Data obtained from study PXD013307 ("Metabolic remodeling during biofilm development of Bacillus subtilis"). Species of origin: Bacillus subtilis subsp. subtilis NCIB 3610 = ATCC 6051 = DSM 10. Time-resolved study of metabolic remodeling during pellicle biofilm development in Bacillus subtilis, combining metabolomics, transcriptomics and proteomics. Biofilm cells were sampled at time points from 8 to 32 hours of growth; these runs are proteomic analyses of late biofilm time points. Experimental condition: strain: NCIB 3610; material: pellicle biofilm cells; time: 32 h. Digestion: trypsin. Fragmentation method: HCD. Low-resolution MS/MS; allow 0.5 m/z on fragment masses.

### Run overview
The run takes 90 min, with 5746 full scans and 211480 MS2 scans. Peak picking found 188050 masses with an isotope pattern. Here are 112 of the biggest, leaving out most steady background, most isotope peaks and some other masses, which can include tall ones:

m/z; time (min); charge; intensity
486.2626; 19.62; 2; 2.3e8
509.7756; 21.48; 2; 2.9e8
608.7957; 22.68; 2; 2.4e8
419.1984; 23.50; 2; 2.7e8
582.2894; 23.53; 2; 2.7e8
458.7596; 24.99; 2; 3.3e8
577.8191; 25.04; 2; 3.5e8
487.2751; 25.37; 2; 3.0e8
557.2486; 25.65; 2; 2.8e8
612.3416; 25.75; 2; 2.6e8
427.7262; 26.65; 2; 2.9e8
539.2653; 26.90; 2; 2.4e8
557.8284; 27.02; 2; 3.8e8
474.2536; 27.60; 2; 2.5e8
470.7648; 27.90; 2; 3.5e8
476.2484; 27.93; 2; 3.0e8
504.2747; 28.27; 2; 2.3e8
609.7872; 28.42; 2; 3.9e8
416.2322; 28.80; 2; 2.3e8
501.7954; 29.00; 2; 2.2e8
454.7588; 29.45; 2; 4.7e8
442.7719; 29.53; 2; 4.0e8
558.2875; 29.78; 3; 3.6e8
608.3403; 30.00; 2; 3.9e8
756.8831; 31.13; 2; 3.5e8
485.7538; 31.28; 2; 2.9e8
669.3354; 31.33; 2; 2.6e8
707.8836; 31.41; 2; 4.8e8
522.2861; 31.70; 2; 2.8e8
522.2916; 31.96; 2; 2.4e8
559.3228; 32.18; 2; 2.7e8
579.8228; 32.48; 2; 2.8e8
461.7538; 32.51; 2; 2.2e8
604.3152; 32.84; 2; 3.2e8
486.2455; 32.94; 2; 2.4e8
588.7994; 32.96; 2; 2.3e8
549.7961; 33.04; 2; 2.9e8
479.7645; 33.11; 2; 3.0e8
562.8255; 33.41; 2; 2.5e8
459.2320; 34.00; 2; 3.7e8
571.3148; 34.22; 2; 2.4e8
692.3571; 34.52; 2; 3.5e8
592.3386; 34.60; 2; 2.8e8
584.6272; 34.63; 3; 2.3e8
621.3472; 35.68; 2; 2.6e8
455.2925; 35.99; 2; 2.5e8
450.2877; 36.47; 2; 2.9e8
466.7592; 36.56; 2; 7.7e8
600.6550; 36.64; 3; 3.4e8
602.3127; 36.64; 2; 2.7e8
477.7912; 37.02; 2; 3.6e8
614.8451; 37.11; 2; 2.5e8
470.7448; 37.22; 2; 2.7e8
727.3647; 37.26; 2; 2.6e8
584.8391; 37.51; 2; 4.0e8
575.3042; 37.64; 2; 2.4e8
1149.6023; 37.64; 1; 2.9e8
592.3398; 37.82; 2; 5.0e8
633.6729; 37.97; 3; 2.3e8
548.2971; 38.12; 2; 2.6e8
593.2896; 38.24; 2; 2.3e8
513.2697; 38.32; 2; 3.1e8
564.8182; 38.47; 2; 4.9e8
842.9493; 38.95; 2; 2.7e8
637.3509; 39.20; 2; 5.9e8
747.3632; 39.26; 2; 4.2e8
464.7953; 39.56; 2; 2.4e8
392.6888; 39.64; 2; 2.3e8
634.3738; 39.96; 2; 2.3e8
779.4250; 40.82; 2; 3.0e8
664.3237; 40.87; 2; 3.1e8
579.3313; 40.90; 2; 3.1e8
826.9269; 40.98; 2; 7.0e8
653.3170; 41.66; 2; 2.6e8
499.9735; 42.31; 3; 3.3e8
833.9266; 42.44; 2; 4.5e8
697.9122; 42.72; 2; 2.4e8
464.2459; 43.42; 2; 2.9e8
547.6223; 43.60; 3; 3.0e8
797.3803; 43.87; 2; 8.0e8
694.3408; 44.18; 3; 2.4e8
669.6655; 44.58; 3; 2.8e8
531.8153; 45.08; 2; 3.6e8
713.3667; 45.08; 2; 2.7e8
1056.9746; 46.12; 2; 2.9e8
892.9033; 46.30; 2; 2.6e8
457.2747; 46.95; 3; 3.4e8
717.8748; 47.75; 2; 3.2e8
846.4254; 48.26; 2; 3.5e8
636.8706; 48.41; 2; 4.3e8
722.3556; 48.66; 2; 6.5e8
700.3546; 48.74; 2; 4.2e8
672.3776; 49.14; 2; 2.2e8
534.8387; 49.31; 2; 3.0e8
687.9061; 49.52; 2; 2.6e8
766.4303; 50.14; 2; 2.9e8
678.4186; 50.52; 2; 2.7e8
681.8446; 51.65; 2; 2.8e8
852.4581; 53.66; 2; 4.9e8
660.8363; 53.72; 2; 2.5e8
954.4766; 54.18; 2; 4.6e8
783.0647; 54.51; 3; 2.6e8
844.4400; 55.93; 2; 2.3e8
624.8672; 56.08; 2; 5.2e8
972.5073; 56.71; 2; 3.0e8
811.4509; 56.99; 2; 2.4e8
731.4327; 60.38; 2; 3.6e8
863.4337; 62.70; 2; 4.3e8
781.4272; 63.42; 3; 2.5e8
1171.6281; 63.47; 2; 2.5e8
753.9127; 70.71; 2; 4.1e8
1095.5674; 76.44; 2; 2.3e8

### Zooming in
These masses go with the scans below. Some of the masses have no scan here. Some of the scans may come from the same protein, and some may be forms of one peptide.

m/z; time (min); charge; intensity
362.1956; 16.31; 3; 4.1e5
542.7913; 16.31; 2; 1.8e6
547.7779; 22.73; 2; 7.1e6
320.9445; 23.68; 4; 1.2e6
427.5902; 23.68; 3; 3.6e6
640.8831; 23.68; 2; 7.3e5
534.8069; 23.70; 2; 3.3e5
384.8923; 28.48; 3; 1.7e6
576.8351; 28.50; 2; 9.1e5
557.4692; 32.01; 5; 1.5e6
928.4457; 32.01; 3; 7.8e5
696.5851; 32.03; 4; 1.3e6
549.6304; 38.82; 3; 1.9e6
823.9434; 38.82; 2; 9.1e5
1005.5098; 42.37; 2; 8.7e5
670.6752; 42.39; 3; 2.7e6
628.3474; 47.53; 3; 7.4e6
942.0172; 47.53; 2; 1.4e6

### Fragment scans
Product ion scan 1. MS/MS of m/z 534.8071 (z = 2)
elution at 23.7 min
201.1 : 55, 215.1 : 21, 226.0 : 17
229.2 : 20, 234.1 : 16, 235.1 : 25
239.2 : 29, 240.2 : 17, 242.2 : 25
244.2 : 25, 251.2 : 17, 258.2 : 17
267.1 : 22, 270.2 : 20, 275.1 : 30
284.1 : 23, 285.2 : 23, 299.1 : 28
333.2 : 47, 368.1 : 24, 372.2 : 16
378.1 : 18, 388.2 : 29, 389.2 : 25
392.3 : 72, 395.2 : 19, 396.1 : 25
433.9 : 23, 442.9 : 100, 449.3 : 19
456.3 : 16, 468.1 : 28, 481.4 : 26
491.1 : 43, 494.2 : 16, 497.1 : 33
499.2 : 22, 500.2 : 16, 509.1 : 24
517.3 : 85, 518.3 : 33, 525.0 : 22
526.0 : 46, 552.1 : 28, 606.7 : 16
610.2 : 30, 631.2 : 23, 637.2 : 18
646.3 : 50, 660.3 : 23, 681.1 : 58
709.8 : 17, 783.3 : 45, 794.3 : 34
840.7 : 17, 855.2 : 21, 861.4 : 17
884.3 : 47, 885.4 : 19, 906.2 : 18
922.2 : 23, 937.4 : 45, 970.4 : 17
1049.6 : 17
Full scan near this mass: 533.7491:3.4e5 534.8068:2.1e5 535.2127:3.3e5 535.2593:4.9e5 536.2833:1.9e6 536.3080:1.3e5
What each peak is:
275.1	y2
388.2	y3
517.3	y4
646.3	y5
783.3	y6
392.3	y6 2+
884.3	y7
442.9	y7 2+
552.1	b5
681.1	b6
794.3	b7
499.2	y4-H2O or y8 2+
526.0	parent-H2O 2+
518.3	y4 13C
885.4	y7 13C
Potential peptides:
  ALTHEELKK (almost certain, 99%)

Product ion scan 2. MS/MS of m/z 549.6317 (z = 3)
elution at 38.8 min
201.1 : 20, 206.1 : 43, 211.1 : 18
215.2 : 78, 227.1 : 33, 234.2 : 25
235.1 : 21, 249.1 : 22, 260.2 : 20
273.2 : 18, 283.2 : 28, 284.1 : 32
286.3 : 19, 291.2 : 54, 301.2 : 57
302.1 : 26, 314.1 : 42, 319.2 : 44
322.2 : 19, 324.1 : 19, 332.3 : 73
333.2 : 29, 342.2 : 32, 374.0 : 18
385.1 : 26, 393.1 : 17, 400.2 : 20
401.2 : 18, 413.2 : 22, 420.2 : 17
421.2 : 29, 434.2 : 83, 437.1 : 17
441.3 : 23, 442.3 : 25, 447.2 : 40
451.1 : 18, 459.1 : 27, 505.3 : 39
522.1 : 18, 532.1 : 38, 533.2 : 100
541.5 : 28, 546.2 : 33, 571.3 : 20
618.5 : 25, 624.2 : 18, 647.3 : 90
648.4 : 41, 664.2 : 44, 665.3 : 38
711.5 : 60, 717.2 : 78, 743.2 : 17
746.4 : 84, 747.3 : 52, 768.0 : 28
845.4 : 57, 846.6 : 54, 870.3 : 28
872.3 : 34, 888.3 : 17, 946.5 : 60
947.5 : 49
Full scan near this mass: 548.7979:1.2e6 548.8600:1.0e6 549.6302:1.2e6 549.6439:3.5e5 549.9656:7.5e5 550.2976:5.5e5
What each peak is:
447.2	y4
546.2	y5
647.3	y6
324.1	y6 2+
746.4	y7
374.0	y7 2+
845.4	y8
946.5	y9
624.2	y11 2+
717.2	y13 2+
215.2	b2
451.1	b8 2+
314.1	y3-H2O
442.3	b8-H2O 2+
648.4	y6 13C
747.3	y7 13C
Potential peptides:
  TLADNWTVVTVDGKK (almost certain, 99%)

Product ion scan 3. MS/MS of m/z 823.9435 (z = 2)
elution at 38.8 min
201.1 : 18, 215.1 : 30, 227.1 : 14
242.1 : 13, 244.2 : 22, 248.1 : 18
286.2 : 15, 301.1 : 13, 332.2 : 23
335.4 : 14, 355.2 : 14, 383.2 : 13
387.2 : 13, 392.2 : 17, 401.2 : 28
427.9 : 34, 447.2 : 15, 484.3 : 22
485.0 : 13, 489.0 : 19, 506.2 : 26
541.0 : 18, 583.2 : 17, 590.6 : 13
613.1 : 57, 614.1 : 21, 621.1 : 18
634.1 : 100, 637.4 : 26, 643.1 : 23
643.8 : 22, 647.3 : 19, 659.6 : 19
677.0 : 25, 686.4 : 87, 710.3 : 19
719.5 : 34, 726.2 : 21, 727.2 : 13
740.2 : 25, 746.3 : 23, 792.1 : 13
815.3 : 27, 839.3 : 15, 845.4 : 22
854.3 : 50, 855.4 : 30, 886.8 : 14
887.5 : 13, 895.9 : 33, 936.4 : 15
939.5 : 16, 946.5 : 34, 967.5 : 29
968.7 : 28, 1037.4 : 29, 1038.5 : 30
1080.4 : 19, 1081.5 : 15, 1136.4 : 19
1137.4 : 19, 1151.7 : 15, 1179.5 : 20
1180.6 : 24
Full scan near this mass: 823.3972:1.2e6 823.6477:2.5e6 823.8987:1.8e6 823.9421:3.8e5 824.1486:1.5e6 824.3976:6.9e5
The same neutral mass as scan 2, at another charge and at about the same time. Recurring here: that scan's b2, y4, y6, y7, y8 and y9.
What each peak is:
332.2	y3
447.2	y4
647.3	y6
746.3	y7
845.4	y8
946.5	y9
215.1	b2
286.2	b3
401.2	b4
383.2	b4-H2O
Potential peptides:
  TLADNWTVVTVDGKK (highly likely, 90%)

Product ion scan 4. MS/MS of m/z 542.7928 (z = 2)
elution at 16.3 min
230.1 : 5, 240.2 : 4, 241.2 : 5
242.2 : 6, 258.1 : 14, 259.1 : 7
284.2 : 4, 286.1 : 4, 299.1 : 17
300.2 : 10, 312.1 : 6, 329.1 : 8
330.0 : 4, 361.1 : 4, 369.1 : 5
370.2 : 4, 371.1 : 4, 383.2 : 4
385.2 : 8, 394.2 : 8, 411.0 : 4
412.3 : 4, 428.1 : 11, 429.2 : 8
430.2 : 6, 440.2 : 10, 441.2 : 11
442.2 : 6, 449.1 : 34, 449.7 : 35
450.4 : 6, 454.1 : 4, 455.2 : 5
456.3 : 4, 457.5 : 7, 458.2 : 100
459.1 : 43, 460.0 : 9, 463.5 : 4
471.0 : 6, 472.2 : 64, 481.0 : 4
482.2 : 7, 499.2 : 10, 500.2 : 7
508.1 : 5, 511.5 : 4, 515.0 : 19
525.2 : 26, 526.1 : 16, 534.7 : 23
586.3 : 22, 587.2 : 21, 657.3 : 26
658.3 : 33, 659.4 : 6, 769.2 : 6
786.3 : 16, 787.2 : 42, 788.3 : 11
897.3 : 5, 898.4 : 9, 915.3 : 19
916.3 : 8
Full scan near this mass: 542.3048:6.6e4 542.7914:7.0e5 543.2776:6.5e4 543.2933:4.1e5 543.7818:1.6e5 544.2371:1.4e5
What each peak is:
361.1	y3
458.2	y4
586.3	y5
657.3	y6
329.1	y6 2+
786.3	y7
299.1	b3
428.1	b4
499.2	b5
286.1	y2-H2O
440.2	y4-H2O
441.2	y4-NH3
769.2	y7-NH3
897.3	y8-NH3
482.2	b5-NH3
Potential peptides:
  GLQEAKPGER (almost certain, 99%)

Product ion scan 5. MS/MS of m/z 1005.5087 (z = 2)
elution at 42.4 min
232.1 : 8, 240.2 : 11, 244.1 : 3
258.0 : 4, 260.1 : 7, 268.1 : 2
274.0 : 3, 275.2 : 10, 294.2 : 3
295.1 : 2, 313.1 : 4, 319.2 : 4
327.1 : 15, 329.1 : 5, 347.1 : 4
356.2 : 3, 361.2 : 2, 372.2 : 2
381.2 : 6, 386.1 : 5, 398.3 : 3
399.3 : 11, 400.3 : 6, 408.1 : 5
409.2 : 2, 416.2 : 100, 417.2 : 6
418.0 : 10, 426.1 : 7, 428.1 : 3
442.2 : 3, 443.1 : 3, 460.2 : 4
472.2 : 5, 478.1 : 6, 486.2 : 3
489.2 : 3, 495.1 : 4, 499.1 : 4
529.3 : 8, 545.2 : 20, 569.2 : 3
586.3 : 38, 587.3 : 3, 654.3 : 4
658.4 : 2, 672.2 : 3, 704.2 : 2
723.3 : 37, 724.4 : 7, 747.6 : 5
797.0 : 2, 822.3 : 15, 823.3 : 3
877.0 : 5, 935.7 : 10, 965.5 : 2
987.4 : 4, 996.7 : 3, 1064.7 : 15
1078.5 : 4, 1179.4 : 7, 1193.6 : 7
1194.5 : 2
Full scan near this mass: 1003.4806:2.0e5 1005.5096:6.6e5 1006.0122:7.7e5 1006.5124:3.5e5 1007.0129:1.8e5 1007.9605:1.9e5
What each peak is:
319.2	y3
416.2	y4
529.3	y5
586.3	y6
723.3	y7
822.3	y8
935.7	y9
1064.7	y10
1193.6	y11
258.0	b3
418.0	b4
244.1	y2-H2O
569.2	y6-NH3
240.2	b3-H2O
499.1	b5-H2O
489.2	a5
417.2	y4 13C
587.3	y6 13C
724.4	y7 13C
823.3	y8 13C
1194.5	y11 13C
Potential peptides:
  GSIC(cam)VSVNEELVHGIPGSR (almost certain, 99%)

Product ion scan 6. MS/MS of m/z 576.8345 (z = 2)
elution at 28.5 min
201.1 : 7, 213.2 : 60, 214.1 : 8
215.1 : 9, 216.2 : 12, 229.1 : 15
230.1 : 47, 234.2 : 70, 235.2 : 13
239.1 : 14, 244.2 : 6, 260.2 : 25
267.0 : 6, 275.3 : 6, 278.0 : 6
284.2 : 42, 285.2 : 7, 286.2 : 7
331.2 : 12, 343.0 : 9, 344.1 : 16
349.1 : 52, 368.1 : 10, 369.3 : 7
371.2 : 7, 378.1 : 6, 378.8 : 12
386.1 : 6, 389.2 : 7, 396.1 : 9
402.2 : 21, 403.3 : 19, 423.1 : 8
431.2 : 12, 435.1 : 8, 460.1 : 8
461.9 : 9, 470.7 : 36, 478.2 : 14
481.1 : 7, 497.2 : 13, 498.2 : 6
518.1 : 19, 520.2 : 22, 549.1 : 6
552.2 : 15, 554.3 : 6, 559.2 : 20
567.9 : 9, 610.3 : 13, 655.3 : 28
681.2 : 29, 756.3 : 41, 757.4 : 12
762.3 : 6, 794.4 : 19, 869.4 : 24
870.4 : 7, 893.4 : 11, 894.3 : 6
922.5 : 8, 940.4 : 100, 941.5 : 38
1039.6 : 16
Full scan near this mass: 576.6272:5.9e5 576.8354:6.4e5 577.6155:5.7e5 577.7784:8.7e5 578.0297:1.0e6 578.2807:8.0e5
What each peak is:
260.2	y2
389.2	y3
518.1	y4
655.3	y5
756.3	y6
378.8	y6 2+
869.4	y7
940.4	y8
470.7	y8 2+
1039.6	y9
520.2	y9 2+
213.2	b2
284.2	b3
893.4	b8
371.2	y3-H2O
922.5	y8-H2O
567.9	parent-H2O 2+
757.4	y6 13C
870.4	y7 13C
894.3	b8 13C
941.5	y8 13C
Potential peptides:
  IVALTHEELK (almost certain, 99%)

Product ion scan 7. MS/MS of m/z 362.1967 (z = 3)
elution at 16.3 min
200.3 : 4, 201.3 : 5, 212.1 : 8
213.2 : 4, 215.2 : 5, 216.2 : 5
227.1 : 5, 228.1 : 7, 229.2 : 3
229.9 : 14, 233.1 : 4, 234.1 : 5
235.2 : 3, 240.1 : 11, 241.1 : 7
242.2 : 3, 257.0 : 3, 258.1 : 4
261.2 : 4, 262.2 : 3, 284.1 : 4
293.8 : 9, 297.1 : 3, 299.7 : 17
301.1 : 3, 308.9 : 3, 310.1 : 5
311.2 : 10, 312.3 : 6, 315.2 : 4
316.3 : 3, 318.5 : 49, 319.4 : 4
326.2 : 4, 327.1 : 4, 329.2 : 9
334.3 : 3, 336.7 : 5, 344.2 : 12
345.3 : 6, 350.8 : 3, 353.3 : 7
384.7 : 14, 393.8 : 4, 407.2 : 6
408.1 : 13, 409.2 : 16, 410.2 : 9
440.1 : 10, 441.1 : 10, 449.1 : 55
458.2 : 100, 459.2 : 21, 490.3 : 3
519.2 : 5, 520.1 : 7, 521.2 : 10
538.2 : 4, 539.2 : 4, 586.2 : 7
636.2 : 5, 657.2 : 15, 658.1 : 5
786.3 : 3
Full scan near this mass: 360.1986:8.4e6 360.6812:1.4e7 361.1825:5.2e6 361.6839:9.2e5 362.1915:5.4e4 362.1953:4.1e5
Same neutral mass as scan 4, in a different charge state and at about the same time. Recurring here: that scan's y4, y5, y6, y6 2+ and y7.
What each peak is:
458.2	y4
586.2	y5
293.8	y5 2+
657.2	y6
329.2	y6 2+
786.3	y7
344.2	y3-NH3
440.1	y4-H2O
384.7	y7-H2O 2+
459.2	y4 13C
658.1	y6 13C
Potential peptides:
  GLQEAKPGER (highly likely, 90%)

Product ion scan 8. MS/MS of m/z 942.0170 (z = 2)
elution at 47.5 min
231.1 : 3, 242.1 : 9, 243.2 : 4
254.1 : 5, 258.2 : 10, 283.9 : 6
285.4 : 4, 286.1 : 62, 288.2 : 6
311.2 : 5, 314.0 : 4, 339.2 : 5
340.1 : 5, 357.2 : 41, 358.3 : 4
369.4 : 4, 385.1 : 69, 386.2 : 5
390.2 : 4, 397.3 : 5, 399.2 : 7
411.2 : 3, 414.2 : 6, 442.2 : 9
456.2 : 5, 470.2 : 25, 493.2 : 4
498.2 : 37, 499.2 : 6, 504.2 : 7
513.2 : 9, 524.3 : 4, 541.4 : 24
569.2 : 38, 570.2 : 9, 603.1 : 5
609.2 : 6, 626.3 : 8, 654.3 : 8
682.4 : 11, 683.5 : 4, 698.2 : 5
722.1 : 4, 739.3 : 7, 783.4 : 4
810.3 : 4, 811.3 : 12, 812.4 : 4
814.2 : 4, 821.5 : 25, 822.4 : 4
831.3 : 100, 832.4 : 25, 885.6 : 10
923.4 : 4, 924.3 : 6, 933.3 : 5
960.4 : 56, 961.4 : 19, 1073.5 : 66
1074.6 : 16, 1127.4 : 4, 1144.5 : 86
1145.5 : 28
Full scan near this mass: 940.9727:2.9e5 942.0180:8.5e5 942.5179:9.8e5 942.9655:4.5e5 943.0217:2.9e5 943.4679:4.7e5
What each peak is:
390.2	y4
504.2	y5
831.3	y8
960.4	y9
1073.5	y10
1144.5	y11
821.5	y16 2+
885.6	y17 2+
242.1	b2
339.2	b3
626.3	b6
739.3	b7
810.3	b8
923.4	b9
811.3	b16 2+
814.2	y8-NH3
1127.4	y11-NH3
609.2	b6-NH3
311.2	a3
832.4	y8 13C
961.4	y9 13C
1074.6	y10 13C
1145.5	y11 13C
Potential peptides:
  LKPGMVLAIEPMVNAGSR (almost certain, 98%)

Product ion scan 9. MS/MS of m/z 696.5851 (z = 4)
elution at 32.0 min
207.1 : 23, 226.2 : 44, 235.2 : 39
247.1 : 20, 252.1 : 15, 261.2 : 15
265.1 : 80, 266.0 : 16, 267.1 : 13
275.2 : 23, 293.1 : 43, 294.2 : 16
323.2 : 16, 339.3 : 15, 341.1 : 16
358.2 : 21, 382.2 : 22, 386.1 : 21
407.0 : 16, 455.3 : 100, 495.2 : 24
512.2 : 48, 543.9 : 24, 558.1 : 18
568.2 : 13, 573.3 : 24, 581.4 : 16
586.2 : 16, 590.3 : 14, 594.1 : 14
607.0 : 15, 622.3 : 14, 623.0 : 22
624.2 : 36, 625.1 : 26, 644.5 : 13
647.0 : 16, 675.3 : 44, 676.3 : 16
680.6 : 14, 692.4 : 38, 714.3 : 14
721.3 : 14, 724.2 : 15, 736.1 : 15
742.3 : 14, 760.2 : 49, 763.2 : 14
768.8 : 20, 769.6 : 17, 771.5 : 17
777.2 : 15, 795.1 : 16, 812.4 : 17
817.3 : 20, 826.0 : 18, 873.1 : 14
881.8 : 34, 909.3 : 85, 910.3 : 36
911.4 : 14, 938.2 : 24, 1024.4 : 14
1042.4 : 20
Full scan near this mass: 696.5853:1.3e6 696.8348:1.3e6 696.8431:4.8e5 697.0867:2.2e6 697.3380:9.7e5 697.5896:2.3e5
What each peak is:
261.2	y2
358.2	y3
455.3	y4
512.2	y5
675.3	y6
812.4	y7
909.3	y8
624.2	y11 2+
293.1	b2
586.2	b5
742.3	b7
1042.4	b10
647.0	b12 2+
768.8	b14 2+
817.3	b15 2+
881.8	b16 2+
938.2	b17 2+
341.1	y3-NH3
495.2	y5-NH3
568.2	b5-H2O
1024.4	b10-H2O
265.1	a2
692.4	parent-H2O 4+
676.3	y6 13C
910.3	y8 13C
Potential peptides:
  EYVGHGVGQDLHEDPQIPHYGPPNK (almost certain, 99%)

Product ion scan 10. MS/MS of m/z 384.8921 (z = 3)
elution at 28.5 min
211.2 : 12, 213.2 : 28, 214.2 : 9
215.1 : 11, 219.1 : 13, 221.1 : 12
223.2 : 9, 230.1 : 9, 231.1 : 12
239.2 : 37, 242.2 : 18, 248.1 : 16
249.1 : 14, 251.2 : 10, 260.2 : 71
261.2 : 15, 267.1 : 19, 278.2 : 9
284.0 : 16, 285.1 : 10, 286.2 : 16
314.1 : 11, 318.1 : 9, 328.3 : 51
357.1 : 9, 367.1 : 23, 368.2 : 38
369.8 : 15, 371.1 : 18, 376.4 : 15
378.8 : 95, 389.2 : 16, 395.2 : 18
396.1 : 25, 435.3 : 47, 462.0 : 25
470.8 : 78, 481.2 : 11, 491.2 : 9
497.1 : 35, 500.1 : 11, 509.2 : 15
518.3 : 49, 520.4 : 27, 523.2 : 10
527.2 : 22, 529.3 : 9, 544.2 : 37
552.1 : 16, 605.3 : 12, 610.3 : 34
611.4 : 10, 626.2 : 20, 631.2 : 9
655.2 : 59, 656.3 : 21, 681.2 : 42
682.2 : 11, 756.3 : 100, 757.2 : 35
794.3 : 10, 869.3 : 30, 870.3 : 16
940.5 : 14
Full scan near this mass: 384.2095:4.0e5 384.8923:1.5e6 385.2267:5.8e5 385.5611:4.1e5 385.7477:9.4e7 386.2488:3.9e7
Same neutral mass as scan 6, in a different charge state and at about the same time. The peaks in common include that scan's y4, y5, y6, y6 2+, y7, y8, y8 2+ and y9 2+.
What each peak is:
260.2	y2
389.2	y3
518.3	y4
655.2	y5
328.3	y5 2+
756.3	y6
378.8	y6 2+
869.3	y7
435.3	y7 2+
940.5	y8
470.8	y8 2+
520.4	y9 2+
213.2	b2
284.0	b3
318.1	b6 2+
242.2	y2-H2O
656.3	y5 13C
757.2	y6 13C
870.3	y7 13C
Potential peptides:
  IVALTHEELK (almost certain, 99%)

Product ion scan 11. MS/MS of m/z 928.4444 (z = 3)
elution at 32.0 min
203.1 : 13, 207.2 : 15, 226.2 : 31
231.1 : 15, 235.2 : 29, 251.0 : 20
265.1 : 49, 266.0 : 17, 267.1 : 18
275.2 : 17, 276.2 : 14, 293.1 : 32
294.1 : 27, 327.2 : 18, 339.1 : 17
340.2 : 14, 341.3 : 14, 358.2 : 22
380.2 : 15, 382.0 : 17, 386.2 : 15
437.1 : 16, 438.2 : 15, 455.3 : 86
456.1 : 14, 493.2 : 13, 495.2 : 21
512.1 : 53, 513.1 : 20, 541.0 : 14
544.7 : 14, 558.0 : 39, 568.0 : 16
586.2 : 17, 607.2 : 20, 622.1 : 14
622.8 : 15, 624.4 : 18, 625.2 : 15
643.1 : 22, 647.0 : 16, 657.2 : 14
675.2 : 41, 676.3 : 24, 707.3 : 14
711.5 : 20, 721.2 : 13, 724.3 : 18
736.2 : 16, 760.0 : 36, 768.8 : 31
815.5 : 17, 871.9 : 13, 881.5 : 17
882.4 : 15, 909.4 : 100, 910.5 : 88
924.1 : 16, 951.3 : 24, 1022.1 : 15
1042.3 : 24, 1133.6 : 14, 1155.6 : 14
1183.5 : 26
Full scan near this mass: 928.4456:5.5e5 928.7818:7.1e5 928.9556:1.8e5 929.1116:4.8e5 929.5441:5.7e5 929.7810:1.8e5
The same neutral mass as scan 9, in a different charge state and at about the same time. Recurring here: that scan's b14 2+, b16 2+, y3, y4, y5, y6, y8 and y11 2+.
What each peak is:
358.2	y3
455.3	y4
512.1	y5
675.2	y6
909.4	y8
624.4	y11 2+
293.1	b2
586.2	b5
643.1	b6
1042.3	b10
1155.6	b11
647.0	b12 2+
711.5	b13 2+
768.8	b14 2+
881.5	b16 2+
437.1	y4-H2O
495.2	y5-NH3
657.2	y6-H2O
724.3	b7-H2O
760.0	b14-H2O 2+
265.1	a2
456.1	y4 13C
513.1	y5 13C
676.3	y6 13C
Potential peptides:
  EYVGHGVGQDLHEDPQIPHYGPPNK (almost certain, 99%)

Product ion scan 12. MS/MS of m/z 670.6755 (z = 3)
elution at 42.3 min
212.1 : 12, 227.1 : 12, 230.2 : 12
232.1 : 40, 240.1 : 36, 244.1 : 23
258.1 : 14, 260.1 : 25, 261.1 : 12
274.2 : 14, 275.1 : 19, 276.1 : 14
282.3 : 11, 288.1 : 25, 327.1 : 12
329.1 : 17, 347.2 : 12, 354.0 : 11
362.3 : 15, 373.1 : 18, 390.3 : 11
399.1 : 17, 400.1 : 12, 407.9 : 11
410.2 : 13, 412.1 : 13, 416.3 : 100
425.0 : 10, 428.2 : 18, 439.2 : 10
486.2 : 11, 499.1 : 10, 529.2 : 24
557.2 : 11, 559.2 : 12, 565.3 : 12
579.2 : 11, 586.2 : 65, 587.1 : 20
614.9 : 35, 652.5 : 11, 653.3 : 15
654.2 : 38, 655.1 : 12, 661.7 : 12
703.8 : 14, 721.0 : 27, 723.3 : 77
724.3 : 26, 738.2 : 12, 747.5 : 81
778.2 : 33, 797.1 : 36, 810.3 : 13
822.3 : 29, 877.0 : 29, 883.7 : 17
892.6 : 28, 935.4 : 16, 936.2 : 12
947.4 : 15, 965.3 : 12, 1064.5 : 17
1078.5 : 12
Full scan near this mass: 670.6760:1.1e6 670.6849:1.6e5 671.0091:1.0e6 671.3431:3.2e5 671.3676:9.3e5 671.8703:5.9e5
Same neutral mass as scan 5, at another charge and at about the same time. Recurring here: scan 5's b3, y4, y5, y6, y7, y8, y9 and y10.
What each peak is:
416.3	y4
529.2	y5
586.2	y6
723.3	y7
362.3	y7 2+
822.3	y8
935.4	y9
1064.5	y10
654.2	y12 2+
747.5	y14 2+
797.1	y15 2+
877.0	y16 2+
258.1	b3
399.1	y4-NH3
240.1	b3-H2O
703.8	y13 2+ or b13-H2O 2+
587.1	y6 13C
724.3	y7 13C
936.2	y9 13C
Potential peptides:
  GSIC(cam)VSVNEELVHGIPGSR (almost certain, 99%)

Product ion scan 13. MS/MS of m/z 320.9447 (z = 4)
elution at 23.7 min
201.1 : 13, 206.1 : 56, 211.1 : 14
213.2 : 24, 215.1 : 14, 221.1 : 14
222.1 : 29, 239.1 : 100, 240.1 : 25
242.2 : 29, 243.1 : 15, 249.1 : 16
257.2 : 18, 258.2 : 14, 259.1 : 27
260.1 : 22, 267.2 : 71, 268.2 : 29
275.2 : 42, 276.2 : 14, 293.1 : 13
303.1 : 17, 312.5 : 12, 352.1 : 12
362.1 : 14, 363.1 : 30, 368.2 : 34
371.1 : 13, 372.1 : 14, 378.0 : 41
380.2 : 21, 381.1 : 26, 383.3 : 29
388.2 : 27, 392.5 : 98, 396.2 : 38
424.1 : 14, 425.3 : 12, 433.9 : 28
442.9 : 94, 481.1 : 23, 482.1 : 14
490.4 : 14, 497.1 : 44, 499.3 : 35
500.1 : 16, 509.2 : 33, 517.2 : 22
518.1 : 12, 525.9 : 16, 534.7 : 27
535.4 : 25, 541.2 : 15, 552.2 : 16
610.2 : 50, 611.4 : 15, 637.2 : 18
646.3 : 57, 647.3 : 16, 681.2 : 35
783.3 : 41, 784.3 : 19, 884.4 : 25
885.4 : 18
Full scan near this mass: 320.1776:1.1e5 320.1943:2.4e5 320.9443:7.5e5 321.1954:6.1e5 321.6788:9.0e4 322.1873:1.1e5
Compared with scan 10, the neutral mass is about 128.10 Da heavier. Recurring here: scan 10's b2. Moved by the same mass, divided by the ion's charge: that scan's y2 to 388.2 (y3 here), y3 to 517.2 (y4 here), y4 to 646.3 (y5 here), y5 to 783.3 (y6 here), y5 2+ to 392.5 (y6 2+ here).
What each peak is:
275.2	y2
388.2	y3
517.2	y4
646.3	y5
783.3	y6
392.5	y6 2+
884.4	y7
442.9	y7 2+
499.3	y8 2+
534.7	y9 2+
213.2	b2
257.2	y2-H2O
371.1	y3-NH3
647.3	y5 13C
784.3	y6 13C
885.4	y7 13C
Potential peptides:
  IVALTHEELKK (almost certain, 99%)

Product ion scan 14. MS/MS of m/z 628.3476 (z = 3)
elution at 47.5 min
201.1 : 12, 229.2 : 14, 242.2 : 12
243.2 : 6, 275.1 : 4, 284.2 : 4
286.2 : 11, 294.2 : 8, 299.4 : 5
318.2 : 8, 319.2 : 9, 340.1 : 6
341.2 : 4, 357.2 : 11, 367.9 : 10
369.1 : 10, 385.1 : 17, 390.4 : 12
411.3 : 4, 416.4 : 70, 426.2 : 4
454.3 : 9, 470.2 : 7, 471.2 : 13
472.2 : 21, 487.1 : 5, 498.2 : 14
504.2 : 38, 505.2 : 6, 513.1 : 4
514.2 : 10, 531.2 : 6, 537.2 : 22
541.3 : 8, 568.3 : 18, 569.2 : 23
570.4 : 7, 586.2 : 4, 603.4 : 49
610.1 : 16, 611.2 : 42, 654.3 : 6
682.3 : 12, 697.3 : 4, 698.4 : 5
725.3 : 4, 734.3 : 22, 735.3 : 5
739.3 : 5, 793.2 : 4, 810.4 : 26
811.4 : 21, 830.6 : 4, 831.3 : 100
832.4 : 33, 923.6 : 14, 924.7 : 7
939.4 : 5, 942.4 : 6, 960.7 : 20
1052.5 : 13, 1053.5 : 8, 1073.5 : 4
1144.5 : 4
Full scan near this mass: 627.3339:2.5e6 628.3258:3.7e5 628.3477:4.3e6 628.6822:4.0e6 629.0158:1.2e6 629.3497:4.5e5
Same neutral mass as scan 8, in a different charge state and at about the same time. The peaks in common include that scan's b2, b8, b9, y4, y5, y8, y10 and y11.
What each peak is:
319.2	y3
390.4	y4
504.2	y5
603.4	y6
734.3	y7
367.9	y7 2+
831.3	y8
416.4	y8 2+
1073.5	y10
537.2	y10 2+
1144.5	y11
242.2	b2
810.4	b8
923.6	b9
1052.5	b10
487.1	y5-NH3
942.4	y9-H2O
505.2	y5 13C
735.3	y7 13C
832.4	y8 13C
924.7	b9 13C
1053.5	b10 13C
Potential peptides:
  LKPGMVLAIEPMVNAGSR (almost certain, 99%)

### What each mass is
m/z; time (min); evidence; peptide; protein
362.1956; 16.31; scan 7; GLQEAKPGER; map
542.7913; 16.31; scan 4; GLQEAKPGER; map
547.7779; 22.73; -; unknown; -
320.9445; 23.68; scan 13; IVALTHEELKK; map
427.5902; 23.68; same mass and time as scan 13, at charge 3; IVALTHEELKK; map
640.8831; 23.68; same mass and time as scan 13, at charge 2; IVALTHEELKK; map
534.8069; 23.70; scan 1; ALTHEELKK; map
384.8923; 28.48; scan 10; IVALTHEELK; map
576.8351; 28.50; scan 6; IVALTHEELK; map
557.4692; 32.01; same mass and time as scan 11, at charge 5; EYVGHGVGQDLHEDPQIPHYGPPNK; map
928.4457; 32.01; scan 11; EYVGHGVGQDLHEDPQIPHYGPPNK; map
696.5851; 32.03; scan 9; EYVGHGVGQDLHEDPQIPHYGPPNK; map
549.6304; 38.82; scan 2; TLADNWTVVTVDGKK; map
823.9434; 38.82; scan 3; TLADNWTVVTVDGKK; map
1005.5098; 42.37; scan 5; GSIC(cam)VSVNEELVHGIPGSR; map
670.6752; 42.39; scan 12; GSIC(cam)VSVNEELVHGIPGSR; map
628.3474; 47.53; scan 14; LKPGMVLAIEPMVNAGSR; map
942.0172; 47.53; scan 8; LKPGMVLAIEPMVNAGSR; map

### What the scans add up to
- Scans 1, 2, 3, 4, 5, 6, 7, 8, 9, 10, 11, 12, 13 and 14: 8 peptides of Methionine aminopeptidase 1 (map, P19994). These scans cover residues 19-29, 65-83, 133-142, 164-188, 192-209 and 213-227 of its 248 residues.